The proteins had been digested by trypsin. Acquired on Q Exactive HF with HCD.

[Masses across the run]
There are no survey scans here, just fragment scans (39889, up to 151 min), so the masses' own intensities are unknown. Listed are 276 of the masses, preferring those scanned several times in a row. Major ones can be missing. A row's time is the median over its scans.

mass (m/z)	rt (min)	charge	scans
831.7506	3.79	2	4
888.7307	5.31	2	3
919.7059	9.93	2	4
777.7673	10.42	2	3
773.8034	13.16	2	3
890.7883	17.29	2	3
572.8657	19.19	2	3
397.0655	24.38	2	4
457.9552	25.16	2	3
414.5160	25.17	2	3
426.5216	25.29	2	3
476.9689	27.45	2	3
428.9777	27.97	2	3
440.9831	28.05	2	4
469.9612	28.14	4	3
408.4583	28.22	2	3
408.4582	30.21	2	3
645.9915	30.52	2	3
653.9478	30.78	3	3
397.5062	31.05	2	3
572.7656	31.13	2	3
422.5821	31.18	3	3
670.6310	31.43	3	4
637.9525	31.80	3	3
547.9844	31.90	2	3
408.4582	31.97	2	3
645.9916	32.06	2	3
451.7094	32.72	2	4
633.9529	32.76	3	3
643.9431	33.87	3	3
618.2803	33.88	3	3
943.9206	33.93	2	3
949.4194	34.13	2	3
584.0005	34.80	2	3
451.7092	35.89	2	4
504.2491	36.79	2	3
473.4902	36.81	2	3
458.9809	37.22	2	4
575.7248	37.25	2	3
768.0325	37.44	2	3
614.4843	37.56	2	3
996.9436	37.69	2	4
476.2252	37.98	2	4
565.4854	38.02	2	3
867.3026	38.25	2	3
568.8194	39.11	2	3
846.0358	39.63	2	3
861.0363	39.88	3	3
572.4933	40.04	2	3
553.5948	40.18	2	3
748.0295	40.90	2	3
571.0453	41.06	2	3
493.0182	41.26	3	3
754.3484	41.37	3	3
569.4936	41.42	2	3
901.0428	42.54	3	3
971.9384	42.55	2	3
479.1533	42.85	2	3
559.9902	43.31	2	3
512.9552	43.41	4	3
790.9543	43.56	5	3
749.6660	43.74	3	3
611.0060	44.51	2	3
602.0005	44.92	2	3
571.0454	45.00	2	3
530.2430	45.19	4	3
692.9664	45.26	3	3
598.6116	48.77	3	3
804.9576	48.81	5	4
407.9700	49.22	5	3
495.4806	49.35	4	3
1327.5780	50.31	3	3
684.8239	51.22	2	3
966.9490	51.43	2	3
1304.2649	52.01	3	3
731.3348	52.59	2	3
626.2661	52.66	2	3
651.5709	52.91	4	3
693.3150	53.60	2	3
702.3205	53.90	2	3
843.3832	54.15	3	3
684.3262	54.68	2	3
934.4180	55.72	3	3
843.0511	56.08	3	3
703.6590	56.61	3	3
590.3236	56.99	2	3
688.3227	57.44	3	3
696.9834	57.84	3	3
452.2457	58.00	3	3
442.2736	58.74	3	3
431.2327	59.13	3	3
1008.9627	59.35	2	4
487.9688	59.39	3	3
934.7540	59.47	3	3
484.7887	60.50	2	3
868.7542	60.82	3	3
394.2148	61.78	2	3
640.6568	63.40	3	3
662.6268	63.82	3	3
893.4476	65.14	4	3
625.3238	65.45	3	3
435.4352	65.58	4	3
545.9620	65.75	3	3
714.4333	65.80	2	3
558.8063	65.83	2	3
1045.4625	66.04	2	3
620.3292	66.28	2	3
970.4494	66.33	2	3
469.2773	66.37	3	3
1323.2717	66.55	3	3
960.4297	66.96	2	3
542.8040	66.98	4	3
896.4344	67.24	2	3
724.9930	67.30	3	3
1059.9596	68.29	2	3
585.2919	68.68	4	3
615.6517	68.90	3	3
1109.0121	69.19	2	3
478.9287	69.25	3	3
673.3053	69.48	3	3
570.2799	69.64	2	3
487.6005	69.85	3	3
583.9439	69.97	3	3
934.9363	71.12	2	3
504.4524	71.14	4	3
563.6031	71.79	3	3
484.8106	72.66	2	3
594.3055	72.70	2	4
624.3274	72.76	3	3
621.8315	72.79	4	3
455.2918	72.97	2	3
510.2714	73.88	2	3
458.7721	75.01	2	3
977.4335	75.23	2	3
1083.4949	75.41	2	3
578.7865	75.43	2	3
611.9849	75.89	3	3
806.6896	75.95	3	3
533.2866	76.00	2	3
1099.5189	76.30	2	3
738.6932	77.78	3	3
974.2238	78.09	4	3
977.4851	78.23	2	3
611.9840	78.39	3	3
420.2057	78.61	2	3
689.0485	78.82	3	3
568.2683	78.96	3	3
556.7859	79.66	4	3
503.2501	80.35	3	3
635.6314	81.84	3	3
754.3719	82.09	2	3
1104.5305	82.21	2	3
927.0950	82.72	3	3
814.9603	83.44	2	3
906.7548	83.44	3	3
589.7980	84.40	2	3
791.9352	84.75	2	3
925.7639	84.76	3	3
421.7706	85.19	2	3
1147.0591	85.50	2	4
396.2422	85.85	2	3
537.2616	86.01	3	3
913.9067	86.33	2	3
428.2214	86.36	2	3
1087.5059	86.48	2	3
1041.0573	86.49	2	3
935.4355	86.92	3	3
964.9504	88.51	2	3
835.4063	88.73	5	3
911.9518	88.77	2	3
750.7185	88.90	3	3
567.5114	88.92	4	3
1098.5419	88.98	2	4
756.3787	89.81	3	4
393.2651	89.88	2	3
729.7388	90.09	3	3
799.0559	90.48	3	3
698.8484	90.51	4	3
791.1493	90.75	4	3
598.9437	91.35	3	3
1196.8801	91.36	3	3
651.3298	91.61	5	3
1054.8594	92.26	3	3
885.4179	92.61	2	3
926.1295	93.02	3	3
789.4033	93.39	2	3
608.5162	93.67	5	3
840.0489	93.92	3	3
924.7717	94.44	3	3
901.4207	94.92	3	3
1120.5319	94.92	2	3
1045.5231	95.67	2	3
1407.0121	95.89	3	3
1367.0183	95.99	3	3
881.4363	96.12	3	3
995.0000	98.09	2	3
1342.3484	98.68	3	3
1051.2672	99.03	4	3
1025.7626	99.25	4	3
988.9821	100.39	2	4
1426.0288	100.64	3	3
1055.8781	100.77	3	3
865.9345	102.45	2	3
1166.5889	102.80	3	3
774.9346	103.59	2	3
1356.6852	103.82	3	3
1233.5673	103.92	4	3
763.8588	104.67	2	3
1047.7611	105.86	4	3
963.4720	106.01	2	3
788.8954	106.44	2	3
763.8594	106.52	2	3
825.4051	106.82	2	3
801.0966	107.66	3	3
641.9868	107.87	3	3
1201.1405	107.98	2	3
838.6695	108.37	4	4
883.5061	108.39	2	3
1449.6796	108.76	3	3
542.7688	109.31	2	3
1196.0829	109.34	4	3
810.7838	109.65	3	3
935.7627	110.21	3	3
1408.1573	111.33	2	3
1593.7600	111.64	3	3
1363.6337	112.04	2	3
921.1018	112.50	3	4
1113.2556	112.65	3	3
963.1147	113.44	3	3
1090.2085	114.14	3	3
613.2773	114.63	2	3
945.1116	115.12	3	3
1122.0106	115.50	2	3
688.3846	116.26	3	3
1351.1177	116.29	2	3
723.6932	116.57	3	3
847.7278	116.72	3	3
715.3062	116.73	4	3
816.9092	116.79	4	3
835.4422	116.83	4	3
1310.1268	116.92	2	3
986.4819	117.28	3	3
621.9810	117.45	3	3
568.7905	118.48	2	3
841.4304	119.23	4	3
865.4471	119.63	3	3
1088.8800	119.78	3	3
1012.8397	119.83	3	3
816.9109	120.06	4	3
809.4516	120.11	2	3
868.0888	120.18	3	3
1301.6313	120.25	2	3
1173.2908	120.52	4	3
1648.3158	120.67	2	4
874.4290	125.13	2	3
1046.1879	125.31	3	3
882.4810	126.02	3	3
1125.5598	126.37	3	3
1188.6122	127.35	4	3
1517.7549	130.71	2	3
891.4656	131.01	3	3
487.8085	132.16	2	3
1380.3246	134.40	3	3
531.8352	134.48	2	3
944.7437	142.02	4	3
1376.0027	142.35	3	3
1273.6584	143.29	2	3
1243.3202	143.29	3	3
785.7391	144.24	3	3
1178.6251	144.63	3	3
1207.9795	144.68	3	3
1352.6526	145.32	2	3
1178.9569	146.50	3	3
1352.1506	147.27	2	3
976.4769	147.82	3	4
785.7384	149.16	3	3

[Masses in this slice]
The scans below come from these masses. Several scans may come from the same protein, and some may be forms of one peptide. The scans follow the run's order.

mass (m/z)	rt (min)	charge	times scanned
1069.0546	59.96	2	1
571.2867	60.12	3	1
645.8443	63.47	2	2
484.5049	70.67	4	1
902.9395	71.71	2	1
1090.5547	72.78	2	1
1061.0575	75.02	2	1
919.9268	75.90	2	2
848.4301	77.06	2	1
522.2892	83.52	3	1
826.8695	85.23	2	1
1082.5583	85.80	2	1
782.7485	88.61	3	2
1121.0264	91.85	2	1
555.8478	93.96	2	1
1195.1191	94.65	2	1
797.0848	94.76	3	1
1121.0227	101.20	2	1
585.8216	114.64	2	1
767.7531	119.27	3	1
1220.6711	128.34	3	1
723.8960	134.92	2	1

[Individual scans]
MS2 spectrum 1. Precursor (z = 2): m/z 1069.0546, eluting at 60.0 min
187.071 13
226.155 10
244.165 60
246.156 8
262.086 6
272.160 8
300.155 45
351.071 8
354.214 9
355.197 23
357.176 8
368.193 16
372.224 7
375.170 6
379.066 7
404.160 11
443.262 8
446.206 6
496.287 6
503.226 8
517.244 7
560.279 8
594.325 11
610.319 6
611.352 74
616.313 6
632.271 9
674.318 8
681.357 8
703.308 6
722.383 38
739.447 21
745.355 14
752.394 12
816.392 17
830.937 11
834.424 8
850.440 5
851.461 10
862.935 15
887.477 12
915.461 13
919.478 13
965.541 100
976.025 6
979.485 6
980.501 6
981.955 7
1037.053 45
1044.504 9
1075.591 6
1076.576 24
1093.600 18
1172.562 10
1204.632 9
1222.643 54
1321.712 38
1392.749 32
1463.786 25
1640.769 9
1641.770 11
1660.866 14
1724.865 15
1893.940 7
Likeliest peptide: GEILGGM[+15.9949]AAVEQPEKPAAQPK - 99%
Ion assignments:
y2 +PK 244.165
y3 +Q 372.224
y4 +A 443.262
y6 +PA 611.352
y7 +K 739.447
y9 +PE 965.541
y10 +Q 1093.600
y11 +E 1222.643
y12 +V 1321.712
y13 +A 1392.749
y14 +A 1463.786
y16²⁺ +GM[+15.9949] 834.424
y17 +G 1724.865
y17²⁺ 862.935
y18²⁺ +L 919.478
y19²⁺ +I 976.025
b2 +GE 187.071
b3 +I 300.155
b7 674.318
b8 +A 745.355
b9 +A 816.392
b10 +V 915.461
b11 +E 1044.504
b12 +Q 1172.562
b19 1893.940
y2-H2O 226.155
y3-H2O 354.214
y3-NH3 355.197
y6-NH3 594.325
y8-NH3 851.461
y10-H2O 1075.591
y10-NH3 1076.576
y11-H2O 1204.632
y17-CH4SO 1660.866
y17-CH4SO²⁺ 830.937
y18-CH4SO²⁺ 887.477
b7-CH4SO 610.319
b8-CH4SO 681.357
b9-CH4SO 752.394
b11-CH4SO 980.501
a3 272.160
prec-CH4SO²⁺ 1037.053
int. GGM[+15.9949] 262.086
int. VEQ 357.176
int. PAAQ 368.193
int. LGGM[+15.9949] 375.170

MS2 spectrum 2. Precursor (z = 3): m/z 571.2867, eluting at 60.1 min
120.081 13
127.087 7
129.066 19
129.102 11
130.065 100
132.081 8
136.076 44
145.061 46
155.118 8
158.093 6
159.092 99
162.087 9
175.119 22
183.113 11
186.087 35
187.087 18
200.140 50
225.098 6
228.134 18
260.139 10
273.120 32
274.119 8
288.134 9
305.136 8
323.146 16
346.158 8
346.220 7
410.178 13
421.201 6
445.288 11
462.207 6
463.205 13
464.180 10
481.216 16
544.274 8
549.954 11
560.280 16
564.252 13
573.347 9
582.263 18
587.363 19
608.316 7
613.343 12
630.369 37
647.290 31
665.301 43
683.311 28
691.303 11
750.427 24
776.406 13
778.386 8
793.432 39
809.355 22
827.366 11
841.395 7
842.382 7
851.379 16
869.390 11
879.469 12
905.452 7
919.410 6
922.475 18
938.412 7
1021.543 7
Likeliest peptide: NLTSQM[+15.9949]VEYGQVK[+43.0058]R - 90%
Ion assignments:
y1 +R 175.119
y2 +K[+43.0058] 346.220
y3 +V 445.288
y4 +Q 573.347
y5 +G 630.369
y6 +Y 793.432
y7 +E 922.475
y8 +V 1021.543
b2 +NL 228.134
b5 +TSQ 544.274
b6 +M[+15.9949] 691.303
y1-NH3 158.093
y5-NH3 613.343
y6-NH3 776.406
y7-NH3 905.452
a2 200.140
prec-CH4SO³⁺ 549.954
int. TSQM[+15.9949] 464.180
imm(Y) 136.076

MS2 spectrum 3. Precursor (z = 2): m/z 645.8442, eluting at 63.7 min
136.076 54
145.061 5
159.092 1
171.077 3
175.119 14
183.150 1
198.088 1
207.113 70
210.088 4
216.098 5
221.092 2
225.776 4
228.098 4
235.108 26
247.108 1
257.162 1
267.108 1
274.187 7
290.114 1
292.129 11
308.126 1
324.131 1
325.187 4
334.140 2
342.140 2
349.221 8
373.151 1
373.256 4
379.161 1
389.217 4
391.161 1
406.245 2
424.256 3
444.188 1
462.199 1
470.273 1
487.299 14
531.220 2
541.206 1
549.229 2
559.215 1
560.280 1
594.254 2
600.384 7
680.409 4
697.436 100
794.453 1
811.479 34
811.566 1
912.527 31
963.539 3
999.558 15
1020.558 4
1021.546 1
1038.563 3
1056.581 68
Likeliest peptide: AYGSTNPINVVR - 99%
Ion assignments:
y1 +R 175.119
y2 +V 274.187
y3 +V 373.256
y4 +N 487.299
y5 +I 600.384
y6 +P 697.436
y6²⁺ 349.221
y7 +N 811.479
y7²⁺ 406.245
y8 +T 912.527
y9 +S 999.558
y10 +G 1056.581
b2 +AY 235.108
b3 +G 292.129
b4 +S 379.161
b6 +TN 594.254
y2-NH3 257.162
y4-NH3 470.273
y6-NH3 680.409
y7-NH3 794.453
y10-H2O 1038.563
b5-H2O 462.199
a2 207.113
int. GS 145.061
int. TN-H2O 198.088
int. TN 216.098
int. YG 221.092
int. YGS-H2O 290.114
int. YGS 308.126
int. NPI 325.187
int. PINV 424.256
imm(Y) 136.076

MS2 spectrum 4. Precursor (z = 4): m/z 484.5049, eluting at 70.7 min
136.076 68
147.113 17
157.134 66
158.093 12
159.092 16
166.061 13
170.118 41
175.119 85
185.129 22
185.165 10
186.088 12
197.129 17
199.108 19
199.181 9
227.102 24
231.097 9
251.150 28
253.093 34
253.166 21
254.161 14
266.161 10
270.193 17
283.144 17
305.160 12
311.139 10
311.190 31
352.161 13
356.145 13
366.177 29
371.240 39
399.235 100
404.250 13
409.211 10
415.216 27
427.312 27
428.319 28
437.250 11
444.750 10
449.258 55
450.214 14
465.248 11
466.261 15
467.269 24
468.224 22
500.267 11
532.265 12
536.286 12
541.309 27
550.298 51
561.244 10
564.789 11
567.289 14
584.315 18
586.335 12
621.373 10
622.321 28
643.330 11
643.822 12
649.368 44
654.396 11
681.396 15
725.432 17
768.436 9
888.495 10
Likeliest peptide: unknown

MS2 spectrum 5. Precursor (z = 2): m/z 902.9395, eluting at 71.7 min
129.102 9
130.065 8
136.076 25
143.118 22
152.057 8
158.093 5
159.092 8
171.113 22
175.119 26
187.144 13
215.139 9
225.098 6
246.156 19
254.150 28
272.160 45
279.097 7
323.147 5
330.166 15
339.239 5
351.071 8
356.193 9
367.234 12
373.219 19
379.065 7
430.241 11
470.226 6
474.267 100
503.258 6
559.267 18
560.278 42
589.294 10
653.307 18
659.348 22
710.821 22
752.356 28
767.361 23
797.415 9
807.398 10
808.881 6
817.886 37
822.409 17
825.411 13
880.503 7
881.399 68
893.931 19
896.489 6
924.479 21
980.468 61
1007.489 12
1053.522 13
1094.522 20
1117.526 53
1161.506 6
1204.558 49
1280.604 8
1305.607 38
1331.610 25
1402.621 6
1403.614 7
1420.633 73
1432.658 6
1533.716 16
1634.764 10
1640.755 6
Likeliest peptide: GITIN[+0.9840]TSHVEYDTPTR - 99%
Ion assignments:
y1 +R 175.119
y3 +PT 373.219
y4 +T 474.267
y5 +D 589.294
y6 +Y 752.356
y7 +E 881.399
y8 +V 980.468
y9 +H 1117.526
y9²⁺ 559.267
y10 +S 1204.558
y11 +T 1305.607
y11²⁺ 653.307
y12 +N[+0.9840] 1420.633
y12²⁺ 710.821
y13 +I 1533.716
y13²⁺ 767.361
y14 +T 1634.764
y14²⁺ 817.886
b2 +GI 171.113
b3 +T 272.160
b8 825.411
b9 +V 924.479
b10 +E 1053.522
b12 +YD 1331.610
b13 +T 1432.658
y1-NH3 158.093
y3-NH3 356.193
y12-H2O 1402.621
y12-NH3 1403.614
y14-H2O²⁺ 808.881
b3-H2O 254.150
b4-H2O 367.234
b8-H2O 807.398
a2 143.118
a8 797.415
a9 896.489
prec-H2O²⁺ 893.931
int. IT-CO 187.144
int. IT 215.139
int. SH 225.098
int. YD 279.097
int. TIN[+0.9840] 330.166
imm(Y) 136.076

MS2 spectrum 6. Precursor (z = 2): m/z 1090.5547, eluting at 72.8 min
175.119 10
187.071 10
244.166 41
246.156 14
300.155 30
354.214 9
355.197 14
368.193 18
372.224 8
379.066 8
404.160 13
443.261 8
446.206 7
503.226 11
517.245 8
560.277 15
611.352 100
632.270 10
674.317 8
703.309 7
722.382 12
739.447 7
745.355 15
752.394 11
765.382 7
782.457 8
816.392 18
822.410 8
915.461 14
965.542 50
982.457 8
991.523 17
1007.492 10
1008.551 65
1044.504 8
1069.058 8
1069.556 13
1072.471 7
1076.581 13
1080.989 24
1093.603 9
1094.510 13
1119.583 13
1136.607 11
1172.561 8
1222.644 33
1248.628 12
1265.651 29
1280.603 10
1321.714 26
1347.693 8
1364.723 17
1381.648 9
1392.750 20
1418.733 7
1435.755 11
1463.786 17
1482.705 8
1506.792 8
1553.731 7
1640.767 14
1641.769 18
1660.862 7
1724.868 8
Relative to scan 1, the neutral mass is about 43.00 Da heavier. Recurring here: scan 1's b9, b10, b11, b12, y2, y3, y4 and y6. Moved by the same mass: that scan's y7 to 782.457, y9 to 1008.551, y10 to 1136.607, y11 to 1265.651, y12 to 1364.723.
Likeliest peptide: GEILGGM[+15.9949]AAVEQPEK[+43.0058]PAAQPK - 90%
Ion assignments:
y2 +PK 244.166
y3 +Q 372.224
y4 +A 443.261
y6 +PA 611.352
y7 +K[+43.0058] 782.457
y9 +PE 1008.551
y10 +Q 1136.607
y11 +E 1265.651
y12 +V 1364.723
y13 +A 1435.755
y14 +A 1506.792
b2 +GE 187.071
b3 +I 300.155
b7 674.317
b8 +A 745.355
b9 +A 816.392
b10 +V 915.461
b11 +E 1044.504
b12 +Q 1172.561
y3-H2O 354.214
y3-NH3 355.197
y9-NH3 991.523
y10-NH3 1119.583
y11-NH3 1248.628
y12-NH3 1347.693
y13-NH3 1418.733
b9-CH4SO 752.394
int. PAAQ 368.193

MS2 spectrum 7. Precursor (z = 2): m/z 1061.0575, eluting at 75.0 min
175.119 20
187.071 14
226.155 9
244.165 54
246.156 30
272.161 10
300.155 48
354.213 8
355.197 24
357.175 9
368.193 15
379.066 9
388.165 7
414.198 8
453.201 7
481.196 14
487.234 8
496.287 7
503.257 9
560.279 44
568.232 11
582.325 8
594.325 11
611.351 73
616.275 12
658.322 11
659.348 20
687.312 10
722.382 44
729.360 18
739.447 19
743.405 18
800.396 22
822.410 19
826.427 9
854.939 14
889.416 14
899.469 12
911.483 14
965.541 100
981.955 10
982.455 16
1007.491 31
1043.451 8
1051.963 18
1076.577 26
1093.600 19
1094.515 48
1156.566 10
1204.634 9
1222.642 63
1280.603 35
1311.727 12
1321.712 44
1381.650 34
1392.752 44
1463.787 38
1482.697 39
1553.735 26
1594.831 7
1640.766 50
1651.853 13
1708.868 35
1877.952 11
Relative to scan 1, this peptide measures about 15.99 Da lighter. Recurring here: scan 1's y6, y7, y9, y10, y11, y12, y13 and y14. Moved by the same mass: that scan's b7 to 658.322, b8 to 729.360, b9 to 800.396, b10 to 899.469, b12 to 1156.566.
Likeliest peptide: GEILGGMAAVEQPEKPAAQPK - 99%
Ion assignments:
y2 +PK 244.165
y6 611.351
y7 +K 739.447
y9 +PE 965.541
y10 +Q 1093.600
y11 +E 1222.642
y12 +V 1321.712
y13 +A 1392.752
y14 +A 1463.787
y15 +M 1594.831
y16 +G 1651.853
y16²⁺ 826.427
y17 +G 1708.868
y17²⁺ 854.939
y18²⁺ +L 911.483
b2 +GE 187.071
b3 +I 300.155
b7 658.322
b8 +A 729.360
b9 +A 800.396
b10 +V 899.469
b12 +EQ 1156.566
b19 1877.952
y2-H2O 226.155
y3-H2O 354.213
y3-NH3 355.197
y6-NH3 594.325
y10-NH3 1076.577
y11-H2O 1204.634
a3 272.161
int. VEQ 357.175
int. PAAQ 368.193

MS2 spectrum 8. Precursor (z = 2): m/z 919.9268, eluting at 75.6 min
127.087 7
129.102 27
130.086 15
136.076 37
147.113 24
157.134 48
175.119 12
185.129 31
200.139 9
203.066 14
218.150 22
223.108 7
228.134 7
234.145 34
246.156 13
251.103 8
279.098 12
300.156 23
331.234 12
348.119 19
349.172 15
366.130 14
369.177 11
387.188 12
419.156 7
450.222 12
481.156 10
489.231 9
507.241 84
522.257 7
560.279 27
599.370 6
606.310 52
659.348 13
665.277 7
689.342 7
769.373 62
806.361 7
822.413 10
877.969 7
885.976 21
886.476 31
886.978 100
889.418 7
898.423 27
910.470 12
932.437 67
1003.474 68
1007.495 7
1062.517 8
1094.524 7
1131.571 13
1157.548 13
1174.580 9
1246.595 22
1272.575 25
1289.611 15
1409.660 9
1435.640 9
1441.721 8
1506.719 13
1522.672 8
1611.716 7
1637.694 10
Likeliest peptide: ALDSYDK[+43.0058]AYYVGTDSK - 90%
Ion assignments:
y1 +K 147.113
y2 +S 234.145
y3 +D 349.172
y4 +T 450.222
y5 +G 507.241
y6 +V 606.310
y7 +Y 769.373
y8 +Y 932.437
y9 +A 1003.474
y10 +K[+43.0058] 1174.580
y11 +D 1289.611
b2 +AL 185.129
b3 +D 300.156
b4 +S 387.188
b6 +YD 665.277
y1-H2O 129.102
y1-NH3 130.086
y5-H2O 489.231
y10-NH3 1157.548
y11-NH3 1272.575
y12-NH3 1435.640
y13-NH3 1522.672
y14-NH3 1637.694
b4-H2O 369.177
a2 157.134
int. DS 203.066
int. SY-CO 223.108
int. SY 251.103
int. YD 279.098
int. DSY-H2O 348.119
int. DSY 366.130
int. DSYD 481.156
imm(Y) 136.076

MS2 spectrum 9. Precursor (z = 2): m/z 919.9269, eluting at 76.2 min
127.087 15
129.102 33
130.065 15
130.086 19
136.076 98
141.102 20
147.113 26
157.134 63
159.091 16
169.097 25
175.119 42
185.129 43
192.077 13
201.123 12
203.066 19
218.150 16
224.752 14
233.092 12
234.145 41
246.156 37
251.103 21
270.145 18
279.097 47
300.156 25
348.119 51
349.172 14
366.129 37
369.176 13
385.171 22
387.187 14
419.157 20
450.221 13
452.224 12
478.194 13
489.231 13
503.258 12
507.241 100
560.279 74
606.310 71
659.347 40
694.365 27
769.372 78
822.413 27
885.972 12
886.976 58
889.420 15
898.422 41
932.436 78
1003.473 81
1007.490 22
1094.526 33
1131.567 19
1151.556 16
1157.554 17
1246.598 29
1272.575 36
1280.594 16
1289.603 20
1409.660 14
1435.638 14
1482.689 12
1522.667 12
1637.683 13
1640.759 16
Same precursor as scan 8. Shared peaks include that scan's y3, y4, y5, y6, y7, y8, y9 and y11.
Likeliest peptide: ALDSYDK[+43.0058]AYYVGTDSK - 90%
Ion assignments:
y1 +K 147.113
y2 +S 234.145
y3 +D 349.172
y4 +T 450.221
y5 +G 507.241
y6 +V 606.310
y7 +Y 769.372
y8 +Y 932.436
y9 +A 1003.473
y11 +DK[+43.0058] 1289.603
b2 +AL 185.129
b3 +D 300.156
b4 +S 387.187
y1-H2O 129.102
y1-NH3 130.086
y5-H2O 489.231
y10-NH3 1157.554
y11-NH3 1272.575
y12-NH3 1435.638
y13-NH3 1522.667
y14-NH3 1637.683
b4-H2O 369.176
a2 157.134
int. DS 203.066
int. SY-H2O 233.092
int. SY 251.103
int. YD 279.097
int. DSY-H2O 348.119
int. DSY 366.129
imm(Y) 136.076

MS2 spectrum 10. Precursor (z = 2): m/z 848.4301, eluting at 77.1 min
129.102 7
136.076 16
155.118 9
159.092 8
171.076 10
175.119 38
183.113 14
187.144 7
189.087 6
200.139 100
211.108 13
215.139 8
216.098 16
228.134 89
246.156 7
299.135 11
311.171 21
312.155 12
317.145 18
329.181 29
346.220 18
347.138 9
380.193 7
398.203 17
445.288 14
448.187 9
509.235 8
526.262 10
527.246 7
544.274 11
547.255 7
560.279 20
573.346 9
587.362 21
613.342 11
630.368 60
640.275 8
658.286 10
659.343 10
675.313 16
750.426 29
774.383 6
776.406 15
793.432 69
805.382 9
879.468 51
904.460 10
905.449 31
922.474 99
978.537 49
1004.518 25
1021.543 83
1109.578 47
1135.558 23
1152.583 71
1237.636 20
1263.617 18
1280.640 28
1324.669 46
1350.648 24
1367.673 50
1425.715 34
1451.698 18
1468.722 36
Relative to scan 2, this peptide measures about 15.99 Da lighter. The peaks in common include scan 2's y1, y2, y3, y4, y5, y6, y7 and y8. Moved by the same mass: scan 2's b6 to 675.313.
Likeliest peptide: NLTSQMVEYGQVK[+43.0058]R - 90%
Ion assignments:
y1 +R 175.119
y2 +K[+43.0058] 346.220
y3 +V 445.288
y4 +Q 573.346
y5 +G 630.368
y6 +Y 793.432
y7 +E 922.474
y8 +V 1021.543
y9 +M 1152.583
y10 +Q 1280.640
y11 +S 1367.673
y12 +T 1468.722
b2 +NL 228.134
b3 +T 329.181
b5 +SQ 544.274
b6 +M 675.313
b7 +V 774.383
b12 1350.648
y5-NH3 613.342
y6-NH3 776.406
y7-H2O 904.460
y7-NH3 905.449
y8-NH3 1004.518
y9-NH3 1135.558
y10-NH3 1263.617
y12-NH3 1451.698
b2-NH3 211.108
b3-H2O 311.171
b3-NH3 312.155
b4-H2O 398.203
b5-H2O 526.262
b5-NH3 527.246
b6-NH3 658.286
a2 200.139
int. TS-H2O 171.076
int. LT-CO 187.144
int. TS 189.087
int. LT 215.139
int. SQ 216.098
int. TSQ-H2O 299.135
int. TSQ 317.145
int. SQM 347.138
int. TSQM 448.187
imm(Y) 136.076

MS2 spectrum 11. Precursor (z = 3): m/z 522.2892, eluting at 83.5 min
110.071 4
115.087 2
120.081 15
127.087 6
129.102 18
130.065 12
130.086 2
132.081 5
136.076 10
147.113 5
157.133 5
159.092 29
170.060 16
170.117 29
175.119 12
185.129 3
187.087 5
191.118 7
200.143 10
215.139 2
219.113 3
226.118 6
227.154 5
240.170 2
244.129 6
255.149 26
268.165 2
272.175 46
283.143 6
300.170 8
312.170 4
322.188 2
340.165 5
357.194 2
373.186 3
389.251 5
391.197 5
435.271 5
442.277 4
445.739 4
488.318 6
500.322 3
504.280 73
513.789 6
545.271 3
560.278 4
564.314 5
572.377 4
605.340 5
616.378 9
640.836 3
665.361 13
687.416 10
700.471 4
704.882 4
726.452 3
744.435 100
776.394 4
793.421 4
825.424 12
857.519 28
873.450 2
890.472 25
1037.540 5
Likeliest peptide: [+43.0058]-LKDKFPQTELFR - 55%; alternatively LK[+43.0058]DKFPQTELFR - 35%
The fragments leave the site open.
Ion assignments (top candidate):
y1 +R 175.119
y2 +F 322.188
y3 +L 435.271
y4 +E 564.314
y5 +T 665.361
y6 +Q 793.421
y7 +P 890.472
y7²⁺ 445.739
y8 +F 1037.540
y10²⁺ +DK 640.836
y11²⁺ +K 704.882
y6-NH3 776.394
y7-NH3 873.450
b2-NH3 268.165
a1 129.102
imm(F) 120.081

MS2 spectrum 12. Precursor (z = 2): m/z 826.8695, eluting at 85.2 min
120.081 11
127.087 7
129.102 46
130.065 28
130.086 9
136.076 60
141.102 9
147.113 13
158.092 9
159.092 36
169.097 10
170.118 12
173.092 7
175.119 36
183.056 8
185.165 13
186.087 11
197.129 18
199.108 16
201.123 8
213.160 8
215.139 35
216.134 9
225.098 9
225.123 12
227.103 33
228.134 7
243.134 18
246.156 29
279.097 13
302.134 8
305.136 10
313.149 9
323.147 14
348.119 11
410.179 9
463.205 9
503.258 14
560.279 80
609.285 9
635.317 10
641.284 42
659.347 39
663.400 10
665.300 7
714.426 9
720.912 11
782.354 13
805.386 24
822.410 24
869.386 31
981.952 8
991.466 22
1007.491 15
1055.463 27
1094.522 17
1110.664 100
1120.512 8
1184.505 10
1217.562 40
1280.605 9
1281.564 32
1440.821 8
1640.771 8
Likeliest peptide: ELEPEWSM[+15.9949]TMVER - 95%; alternatively ELEPEWSMTM[+15.9949]VER - 5%
The fragments leave the site open.
Ion assignments (top candidate):
y1 +R 175.119
y5 635.317
y6 +M[+15.9949] 782.354
y7 +S 869.386
y8 +W 1055.463
y9 +E 1184.505
y10 +P 1281.564
y10²⁺ 641.284
b2 +EL 243.134
y1-NH3 158.092
y7-CH4SO 805.386
y8-CH4SO 991.466
y9-CH4SO 1120.512
y10-CH4SO 1217.562
y10-CH4SO²⁺ 609.285
b2-H2O 225.123
a2 215.139
imm(W) 159.092

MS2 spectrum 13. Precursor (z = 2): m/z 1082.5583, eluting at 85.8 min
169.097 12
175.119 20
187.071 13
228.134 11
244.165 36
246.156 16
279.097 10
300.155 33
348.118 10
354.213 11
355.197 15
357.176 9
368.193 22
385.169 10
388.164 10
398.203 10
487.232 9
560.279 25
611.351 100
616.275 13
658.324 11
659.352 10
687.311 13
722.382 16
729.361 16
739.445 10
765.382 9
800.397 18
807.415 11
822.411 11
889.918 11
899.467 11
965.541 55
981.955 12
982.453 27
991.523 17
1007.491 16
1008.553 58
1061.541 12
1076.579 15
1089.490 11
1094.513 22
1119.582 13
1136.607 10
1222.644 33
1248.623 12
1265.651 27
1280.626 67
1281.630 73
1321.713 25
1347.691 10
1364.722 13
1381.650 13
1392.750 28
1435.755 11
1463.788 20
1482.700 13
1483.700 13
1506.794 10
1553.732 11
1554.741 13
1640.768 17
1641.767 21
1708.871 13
Relative to scan 6, this peptide measures about 15.99 Da lighter. The peaks in common include that scan's y2, y6, y9, y10, y11, y12, y13 and y14. Shifted by that mass: scan 6's b7 to 658.324, b8 to 729.361, b9 to 800.397, b10 to 899.467.
Likeliest peptide: GEILGGMAAVEQPEK[+43.0058]PAAQPK - 70%
Ion assignments:
y2 +PK 244.165
y6 611.351
y9 +PEK[+43.0058] 1008.553
y10 +Q 1136.607
y11 +E 1265.651
y12 +V 1364.722
y13 +A 1435.755
y14 +A 1506.794
b2 +GE 187.071
b3 +I 300.155
b7 658.324
b8 +A 729.361
b9 +A 800.397
b10 +V 899.467
y3-H2O 354.213
y3-NH3 355.197
y9-NH3 991.523
y10-NH3 1119.582
y11-NH3 1248.623
y12-NH3 1347.691
int. LGG 228.134
int. VEQ 357.176
int. PAAQ 368.193
int. PEK[+43.0058] 398.203

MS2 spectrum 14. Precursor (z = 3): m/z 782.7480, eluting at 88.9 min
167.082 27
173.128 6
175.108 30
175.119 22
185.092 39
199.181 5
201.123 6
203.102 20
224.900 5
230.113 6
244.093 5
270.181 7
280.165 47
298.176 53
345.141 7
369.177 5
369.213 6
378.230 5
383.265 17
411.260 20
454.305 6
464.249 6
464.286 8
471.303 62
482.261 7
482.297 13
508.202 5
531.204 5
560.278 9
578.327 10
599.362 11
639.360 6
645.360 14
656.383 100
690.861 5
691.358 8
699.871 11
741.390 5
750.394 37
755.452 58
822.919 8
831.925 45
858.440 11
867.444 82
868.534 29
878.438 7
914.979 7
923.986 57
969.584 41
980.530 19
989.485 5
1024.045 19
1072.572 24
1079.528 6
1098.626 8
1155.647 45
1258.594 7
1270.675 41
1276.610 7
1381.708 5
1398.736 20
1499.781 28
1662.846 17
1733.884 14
Likeliest peptide: TTPSIIAYTQDGETLVGQPAKR - 99%
Ion assignments:
y1 +R 175.119
y4 +PAK 471.303
y5 +Q 599.362
y6 +G 656.383
y7 +V 755.452
y7²⁺ 378.230
y8 +L 868.534
y9 +T 969.584
y10 +E 1098.626
y11 +G 1155.647
y11²⁺ 578.327
y12 +D 1270.675
y13 +Q 1398.736
y13²⁺ 699.871
y14 +T 1499.781
y14²⁺ 750.394
y15 +Y 1662.846
y15²⁺ 831.925
y16 +A 1733.884
y16²⁺ 867.444
y17²⁺ +I 923.986
y18²⁺ +I 980.530
y19²⁺ +S 1024.045
y20²⁺ +P 1072.572
b2 +TT 203.102
y6-NH3 639.360
y13-NH3 1381.708
y13-H2O²⁺ 690.861
y13-NH3²⁺ 691.358
y14-H2O²⁺ 741.390
y15-H2O²⁺ 822.919
y16-H2O²⁺ 858.440
y17-H2O²⁺ 914.979
b2-H2O 185.092
b4-H2O 369.177
b5-H2O 482.261
a2 175.108
int. SI-CO 173.128
int. SI 201.123
int. TQ 230.113
int. QD 244.093
int. LVG 270.181
int. PSI-H2O 280.165
int. PSI 298.176
int. TQD 345.141
int. PSII 411.260
int. PSIIA 482.297
int. YTQD 508.202
int. PSIIAY 645.360

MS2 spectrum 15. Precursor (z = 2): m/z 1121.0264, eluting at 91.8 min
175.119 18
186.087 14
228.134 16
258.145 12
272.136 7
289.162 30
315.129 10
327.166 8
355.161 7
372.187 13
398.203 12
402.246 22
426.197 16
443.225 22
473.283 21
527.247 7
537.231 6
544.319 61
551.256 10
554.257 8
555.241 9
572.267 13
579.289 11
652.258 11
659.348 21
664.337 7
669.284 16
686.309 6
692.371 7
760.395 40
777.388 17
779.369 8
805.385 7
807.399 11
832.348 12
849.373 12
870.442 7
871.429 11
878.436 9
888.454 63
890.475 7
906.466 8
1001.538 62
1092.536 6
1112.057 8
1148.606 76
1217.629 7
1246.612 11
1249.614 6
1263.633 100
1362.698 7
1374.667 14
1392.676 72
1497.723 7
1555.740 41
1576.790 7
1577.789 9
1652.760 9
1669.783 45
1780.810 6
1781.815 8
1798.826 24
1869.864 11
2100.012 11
Likeliest peptide: SGLNAENYEN[+0.9840]FIQTDAAINR - 99%
Ion assignments:
y1 +R 175.119
y2 +N 289.162
y3 +I 402.246
y4 +A 473.283
y5 +A 544.319
y6 +D 659.348
y7 +T 760.395
y8 +Q 888.454
y9 +I 1001.538
y10 +F 1148.606
y11 +N[+0.9840] 1263.633
y12 +E 1392.676
y13 +Y 1555.740
y14 +N 1669.783
y15 +E 1798.826
y16 +A 1869.864
b3 +SGL 258.145
b4 +N 372.187
b5 +A 443.225
b6 +E 572.267
b7 +N 686.309
b8 +Y 849.373
y2-NH3 272.136
y8-H2O 870.442
y8-NH3 871.429
y11-NH3 1246.612
y12-H2O 1374.667
y14-NH3 1652.760
y15-H2O 1780.810
b4-NH3 355.161
b5-NH3 426.197
b6-H2O 554.257
b6-NH3 555.241
b7-NH3 669.284
b8-NH3 832.348
int. NA 186.087
int. LN 228.134
int. NAE 315.129
y15-H2O 13C 1781.815

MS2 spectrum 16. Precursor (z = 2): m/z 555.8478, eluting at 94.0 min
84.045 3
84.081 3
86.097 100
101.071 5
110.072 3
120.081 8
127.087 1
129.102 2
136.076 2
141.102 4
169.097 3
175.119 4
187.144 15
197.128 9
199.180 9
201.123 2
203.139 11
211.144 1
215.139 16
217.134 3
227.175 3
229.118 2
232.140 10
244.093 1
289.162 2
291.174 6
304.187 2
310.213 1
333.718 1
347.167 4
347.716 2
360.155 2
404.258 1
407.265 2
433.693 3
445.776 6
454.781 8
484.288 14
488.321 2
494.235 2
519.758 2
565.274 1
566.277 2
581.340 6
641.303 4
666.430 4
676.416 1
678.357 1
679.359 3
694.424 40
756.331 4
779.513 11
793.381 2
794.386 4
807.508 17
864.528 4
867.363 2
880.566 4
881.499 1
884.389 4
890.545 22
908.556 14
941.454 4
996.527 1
Likeliest peptide: RVVEPLITLA - 98%
Ion assignments:
y2 +LA 203.139
y3 +T 304.187
b4 484.288
b5 +P 581.340
b5²⁺ 291.174
b6 +L 694.424
b6²⁺ 347.716
b7 +I 807.508
b7²⁺ 404.258
b8 +T 908.556
b8²⁺ 454.781
b6-H2O 676.416
b8-H2O 890.545
b8-H2O²⁺ 445.776
a6 666.430
a7 779.513
a8 880.566
int. IT-CO 187.144
int. IT-H2O 197.128
int. LI-CO 199.180
int. VE-CO 201.123
int. PL 211.144
int. IT 215.139
int. LI 227.175
int. VE 229.118
imm(E-H2O) 84.045
imm(L/I) 86.097

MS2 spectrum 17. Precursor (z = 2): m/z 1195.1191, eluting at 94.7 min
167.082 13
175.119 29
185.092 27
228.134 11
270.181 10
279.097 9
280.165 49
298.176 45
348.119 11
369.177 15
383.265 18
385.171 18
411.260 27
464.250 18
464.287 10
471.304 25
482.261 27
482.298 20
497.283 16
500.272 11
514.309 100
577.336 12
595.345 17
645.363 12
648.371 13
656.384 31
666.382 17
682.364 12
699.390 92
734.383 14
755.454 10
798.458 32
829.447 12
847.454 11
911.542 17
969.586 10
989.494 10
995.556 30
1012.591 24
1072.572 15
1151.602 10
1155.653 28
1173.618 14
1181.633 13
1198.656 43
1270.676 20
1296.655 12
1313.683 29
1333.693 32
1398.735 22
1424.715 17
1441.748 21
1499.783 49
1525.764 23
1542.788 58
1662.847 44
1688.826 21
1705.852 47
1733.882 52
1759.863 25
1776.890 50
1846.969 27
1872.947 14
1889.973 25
Compared with scan 14, this peptide measures about 43.00 Da heavier. Shared peaks include scan 14's y1. Shifted by that mass: scan 14's y4 to 514.309, y6 to 699.390, y7 to 798.458, y8 to 911.542, y9 to 1012.591.
Likeliest peptide: TTPSIIAYTQDGETLVGQPAK[+43.0058]R - 80%
Ion assignments:
y1 +R 175.119
y4 +PAK[+43.0058] 514.309
y6 +GQ 699.390
y7 +V 798.458
y8 +L 911.542
y9 +T 1012.591
y11 +GE 1198.656
y12 +D 1313.683
y13 +Q 1441.748
y14 +T 1542.788
y15 +Y 1705.852
y16 +A 1776.890
y17 +I 1889.973
b5 500.272
b8 +IAY 847.454
y4-NH3 497.283
y6-NH3 682.364
y9-NH3 995.556
y11-NH3 1181.633
y12-NH3 1296.655
y13-NH3 1424.715
y14-NH3 1525.764
y15-NH3 1688.826
y16-NH3 1759.863
y17-NH3 1872.947
b2-H2O 185.092
b4-H2O 369.177
b5-H2O 482.261
b6-H2O 595.345
b7-H2O 666.382
b8-H2O 829.447
int. LVG 270.181
int. PSI-H2O 280.165
int. PSI 298.176
int. PSII 411.260
int. PSIIA 482.298
int. PSIIAY 645.363

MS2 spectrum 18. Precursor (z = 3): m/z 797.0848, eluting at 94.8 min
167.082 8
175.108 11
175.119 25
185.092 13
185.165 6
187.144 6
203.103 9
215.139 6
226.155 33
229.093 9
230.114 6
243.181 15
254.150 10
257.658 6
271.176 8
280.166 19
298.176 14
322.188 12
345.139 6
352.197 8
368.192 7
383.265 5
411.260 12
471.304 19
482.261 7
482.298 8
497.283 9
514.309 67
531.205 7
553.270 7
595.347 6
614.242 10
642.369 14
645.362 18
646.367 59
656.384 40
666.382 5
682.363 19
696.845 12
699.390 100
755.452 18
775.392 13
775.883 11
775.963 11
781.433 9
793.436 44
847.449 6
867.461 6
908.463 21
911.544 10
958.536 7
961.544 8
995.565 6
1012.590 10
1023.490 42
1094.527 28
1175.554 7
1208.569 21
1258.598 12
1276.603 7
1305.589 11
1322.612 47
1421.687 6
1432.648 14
Likeliest peptide: TTPSIIAYTQDGETLVGQPAK[+43.0058]R - 40%
Ion assignments:
y1 +R 175.119
y4 +PAK[+43.0058] 514.309
y4²⁺ 257.658
y5 +Q 642.369
y6 +G 699.390
y8 +LV 911.544
y9 +T 1012.590
b2 +TT 203.103
b8 847.449
y4-NH3 497.283
y6-NH3 682.363
y7-NH3 781.433
y9-NH3 995.565
b2-H2O 185.092
b5-H2O 482.261
b6-H2O 595.347
b7-H2O 666.382
a2 175.108
int. PSI-H2O 280.166
int. PSI 298.176
int. TQD 345.139
int. PSII 411.260
int. PSIIA 482.298
int. PSIIAY 645.362

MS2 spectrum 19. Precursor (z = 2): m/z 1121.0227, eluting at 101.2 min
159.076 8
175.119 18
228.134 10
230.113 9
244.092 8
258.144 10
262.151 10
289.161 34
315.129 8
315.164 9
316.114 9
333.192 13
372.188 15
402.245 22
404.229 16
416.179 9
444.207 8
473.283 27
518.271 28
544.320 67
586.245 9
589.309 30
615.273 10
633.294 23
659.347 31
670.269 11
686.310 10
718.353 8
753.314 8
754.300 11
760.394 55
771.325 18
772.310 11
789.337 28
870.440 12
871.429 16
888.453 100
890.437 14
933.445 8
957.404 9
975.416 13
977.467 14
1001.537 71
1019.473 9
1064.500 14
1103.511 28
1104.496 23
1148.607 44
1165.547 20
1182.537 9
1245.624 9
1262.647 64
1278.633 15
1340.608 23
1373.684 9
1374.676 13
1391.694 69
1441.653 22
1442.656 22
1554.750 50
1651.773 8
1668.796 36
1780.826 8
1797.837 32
Same precursor as scan 15, but 9 min later. A modification may sit on another residue here, which would move the fragments between the two sites. The peaks in common include that scan's y3, y4, y5, y6, y7, y8, y9 and y10.
Likeliest peptide: SGLN[+0.9840]AENYENFIQTDAAINR - 55%
Ion assignments:
y1 +R 175.119
y2 +N 289.161
y3 +I 402.245
y4 +A 473.283
y5 +A 544.320
y6 +D 659.347
y7 +T 760.394
y8 +Q 888.453
y9 +I 1001.537
y10 +F 1148.607
y11 +N 1262.647
y12 +E 1391.694
y13 +Y 1554.750
y14 +N 1668.796
y15 +E 1797.837
b3 +SGL 258.144
b5 +N[+0.9840]A 444.207
y8-H2O 870.440
y8-NH3 871.429
y11-NH3 1245.624
y12-H2O 1373.684
y14-NH3 1651.773
y15-NH3 1780.826
b7-NH3 670.269
int. IN 228.134
int. QT 230.113
int. EN 244.092
int. AEN 315.129
int. N[+0.9840]AE 316.114
int. QTDA 416.179
y12-H2O 13C 1374.676

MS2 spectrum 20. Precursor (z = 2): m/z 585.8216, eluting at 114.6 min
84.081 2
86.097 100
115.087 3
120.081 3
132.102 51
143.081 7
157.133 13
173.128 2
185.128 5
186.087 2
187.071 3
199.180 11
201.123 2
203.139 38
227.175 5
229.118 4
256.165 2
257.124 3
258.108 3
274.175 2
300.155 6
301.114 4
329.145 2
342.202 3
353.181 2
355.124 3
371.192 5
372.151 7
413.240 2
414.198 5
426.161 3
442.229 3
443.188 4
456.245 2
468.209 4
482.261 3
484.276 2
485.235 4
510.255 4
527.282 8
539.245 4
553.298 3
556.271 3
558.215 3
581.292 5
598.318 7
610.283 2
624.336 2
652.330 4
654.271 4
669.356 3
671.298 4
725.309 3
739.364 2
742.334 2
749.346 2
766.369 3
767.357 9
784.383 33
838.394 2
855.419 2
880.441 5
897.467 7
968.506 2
Likeliest peptide: LLDNAAADLAAI - 99%
Ion assignments:
y1 +I 132.102
y2 +A 203.139
y3 +A 274.175
b2 +LL 227.175
b3 +D 342.202
b4 +N 456.245
b5 +A 527.282
b6 +A 598.318
b7 +A 669.356
b8 +D 784.383
b9 +L 897.467
b10 +A 968.506
y2-H2O 185.128
y3-H2O 256.165
y5-H2O 484.276
b5-NH3 510.255
b6-NH3 581.292
b7-NH3 652.330
b8-H2O 766.369
b8-NH3 767.357
b9-NH3 880.441
a2 199.180
int. AA-CO 115.087
int. AA 143.081
int. NA 186.087
int. AD 187.071
int. LD-CO 201.123
int. LD 229.118
int. NAA 257.124
int. AAD 258.108
int. ADL 300.155
int. DNA 301.114
int. AAAD 329.145
int. AADL 371.192
int. DNAA 372.151
int. LDNA 414.198
imm(L/I) 86.097

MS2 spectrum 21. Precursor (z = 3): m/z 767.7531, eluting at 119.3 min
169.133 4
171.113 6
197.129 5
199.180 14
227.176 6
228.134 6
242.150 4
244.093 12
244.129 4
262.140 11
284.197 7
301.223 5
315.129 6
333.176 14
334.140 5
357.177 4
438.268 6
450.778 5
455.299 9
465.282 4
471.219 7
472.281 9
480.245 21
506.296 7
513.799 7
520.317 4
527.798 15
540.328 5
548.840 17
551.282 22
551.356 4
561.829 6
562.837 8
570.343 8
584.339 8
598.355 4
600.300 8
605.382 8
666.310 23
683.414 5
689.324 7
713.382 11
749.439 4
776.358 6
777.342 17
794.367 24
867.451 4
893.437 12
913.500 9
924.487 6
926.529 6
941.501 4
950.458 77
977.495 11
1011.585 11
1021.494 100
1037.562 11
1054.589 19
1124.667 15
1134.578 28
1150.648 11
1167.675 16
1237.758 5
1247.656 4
Likeliest peptide: LGIK[+43.0058]LDKDQLIAGVQDAFADK - 90%
Ion assignments:
y2 +DK 262.140
y3 +A 333.176
y4 +F 480.245
y5 +A 551.282
y6 +D 666.310
y7 +Q 794.367
y8 +V 893.437
y9 +G 950.458
y10 +A 1021.494
y11 +I 1134.578
y12 +L 1247.656
b2 +LG 171.113
b3 +I 284.197
b4 +K[+43.0058] 455.299
b6 +LD 683.414
b8 +KD 926.529
b9 +Q 1054.589
b9²⁺ 527.798
b10 +L 1167.675
b10²⁺ 584.339
y2-H2O 244.129
y7-H2O 776.358
y7-NH3 777.342
b4-NH3 438.268
b5-NH3 551.356
b9-NH3 1037.562
b10-NH3 1150.648
int. LI-CO 199.180
int. LI 227.176
int. VQ 228.134
int. QL 242.150
int. DQ 244.093
int. QDA 315.129
int. DAF 334.140
int. DQL 357.177

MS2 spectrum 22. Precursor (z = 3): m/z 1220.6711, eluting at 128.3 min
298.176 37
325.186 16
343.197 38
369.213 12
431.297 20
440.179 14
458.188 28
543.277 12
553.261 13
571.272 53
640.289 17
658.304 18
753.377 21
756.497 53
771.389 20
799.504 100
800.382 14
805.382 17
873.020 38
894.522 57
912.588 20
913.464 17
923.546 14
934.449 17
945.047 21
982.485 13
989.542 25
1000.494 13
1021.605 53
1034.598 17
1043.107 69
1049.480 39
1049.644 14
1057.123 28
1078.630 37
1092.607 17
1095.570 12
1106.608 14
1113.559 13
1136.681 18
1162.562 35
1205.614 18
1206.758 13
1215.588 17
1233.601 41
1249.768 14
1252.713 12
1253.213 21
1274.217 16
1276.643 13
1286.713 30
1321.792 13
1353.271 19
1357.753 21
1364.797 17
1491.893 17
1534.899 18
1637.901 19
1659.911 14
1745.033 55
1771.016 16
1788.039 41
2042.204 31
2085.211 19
Likeliest peptide: TQLPSGSELSLYDIAPVTPGVAVDLSHIPTAVK[+43.0058]IK - 90%
Ion assignments:
y3 +K[+43.0058]IK 431.297
y7 799.504
y8 +I 912.588
y9 +H 1049.644
y10 +S 1136.681
y11 +L 1249.768
y12 +D 1364.797
y14 +AV 1534.899
y17 +PGV 1788.039
y17²⁺ 894.522
y18²⁺ +T 945.047
y20 +PV 2085.211
y20²⁺ 1043.107
y21²⁺ +A 1078.630
y24²⁺ +YDI 1274.217
y32³⁺ 1106.608
b3 +TQL 343.197
b8 800.382
b9 +L 913.464
b10 +S 1000.494
b12 +LY 1276.643
y17-NH3 1771.016
y20-NH3²⁺ 1034.598
b3-H2O 325.186
b10-H2O 982.485
b11-H2O 1095.570
int. LPS 298.176
int. APVT 369.213
int. PSGSE 458.188
int. PSGSEL 571.272

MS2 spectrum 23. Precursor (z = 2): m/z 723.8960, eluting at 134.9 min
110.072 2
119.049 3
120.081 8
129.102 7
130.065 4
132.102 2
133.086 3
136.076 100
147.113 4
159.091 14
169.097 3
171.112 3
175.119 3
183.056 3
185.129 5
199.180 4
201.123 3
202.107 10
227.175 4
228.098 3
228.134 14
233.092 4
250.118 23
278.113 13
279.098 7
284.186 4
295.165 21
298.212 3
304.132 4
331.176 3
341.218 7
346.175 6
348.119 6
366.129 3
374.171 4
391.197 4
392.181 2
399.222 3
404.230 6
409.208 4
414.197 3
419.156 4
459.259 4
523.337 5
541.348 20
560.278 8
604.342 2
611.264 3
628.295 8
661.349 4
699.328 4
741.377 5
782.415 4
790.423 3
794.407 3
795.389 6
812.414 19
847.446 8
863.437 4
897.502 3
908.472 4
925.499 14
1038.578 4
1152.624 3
Likeliest peptide: LGVENDIALLNYL - 99%
Ion assignments:
y1 +L 132.102
y2 +Y 295.165
y3 +N 409.208
b2 +LG 171.112
b4 +VE 399.222
b6 +ND 628.295
b7 +I 741.377
b8 +A 812.414
b9 +L 925.499
b10 +L 1038.578
b11 +N 1152.624
y3-H2O 391.197
y3-NH3 392.181
b6-NH3 611.264
b8-H2O 794.407
b8-NH3 795.389
b9-NH3 908.472
a9 897.502
int. IA 185.129
int. LL-CO 199.180
int. LL 227.175
int. LN 228.134
int. NY-CO 250.118
int. NY 278.113
int. IAL 298.212
int. LLN 341.218
int. NDIA 414.197
imm(Y) 136.076

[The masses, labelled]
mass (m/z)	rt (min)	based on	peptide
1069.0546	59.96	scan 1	GEILGGM[+15.9949]AAVEQPEKPAAQPK
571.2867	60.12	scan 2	NLTSQM[+15.9949]VEYGQVK[+43.0058]R
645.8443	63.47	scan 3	AYGSTNPINVVR
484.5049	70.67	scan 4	not assigned
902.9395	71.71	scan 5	GITIN[+0.9840]TSHVEYDTPTR
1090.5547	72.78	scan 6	GEILGGM[+15.9949]AAVEQPEK[+43.0058]PAAQPK
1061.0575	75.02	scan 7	GEILGGMAAVEQPEKPAAQPK
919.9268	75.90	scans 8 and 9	ALDSYDK[+43.0058]AYYVGTDSK
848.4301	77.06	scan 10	NLTSQMVEYGQVK[+43.0058]R
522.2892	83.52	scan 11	[+43.0058]-LKDKFPQTELFR (site uncertain)
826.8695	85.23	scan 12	ELEPEWSM[+15.9949]TMVER (site uncertain)
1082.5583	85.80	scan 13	GEILGGMAAVEQPEK[+43.0058]PAAQPK (uncertain)
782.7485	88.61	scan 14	TTPSIIAYTQDGETLVGQPAKR
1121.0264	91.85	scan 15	SGLNAENYEN[+0.9840]FIQTDAAINR
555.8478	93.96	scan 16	RVVEPLITLA
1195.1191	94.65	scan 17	TTPSIIAYTQDGETLVGQPAK[+43.0058]R (uncertain)
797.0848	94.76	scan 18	TTPSIIAYTQDGETLVGQPAK[+43.0058]R (only a guess)
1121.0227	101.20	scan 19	SGLN[+0.9840]AENYENFIQTDAAINR (uncertain)
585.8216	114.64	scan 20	LLDNAAADLAAI
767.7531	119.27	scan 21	LGIK[+43.0058]LDKDQLIAGVQDAFADK
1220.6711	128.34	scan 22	TQLPSGSELSLYDIAPVTPGVAVDLSHIPTAVK[+43.0058]IK
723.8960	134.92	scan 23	LGVENDIALLNYL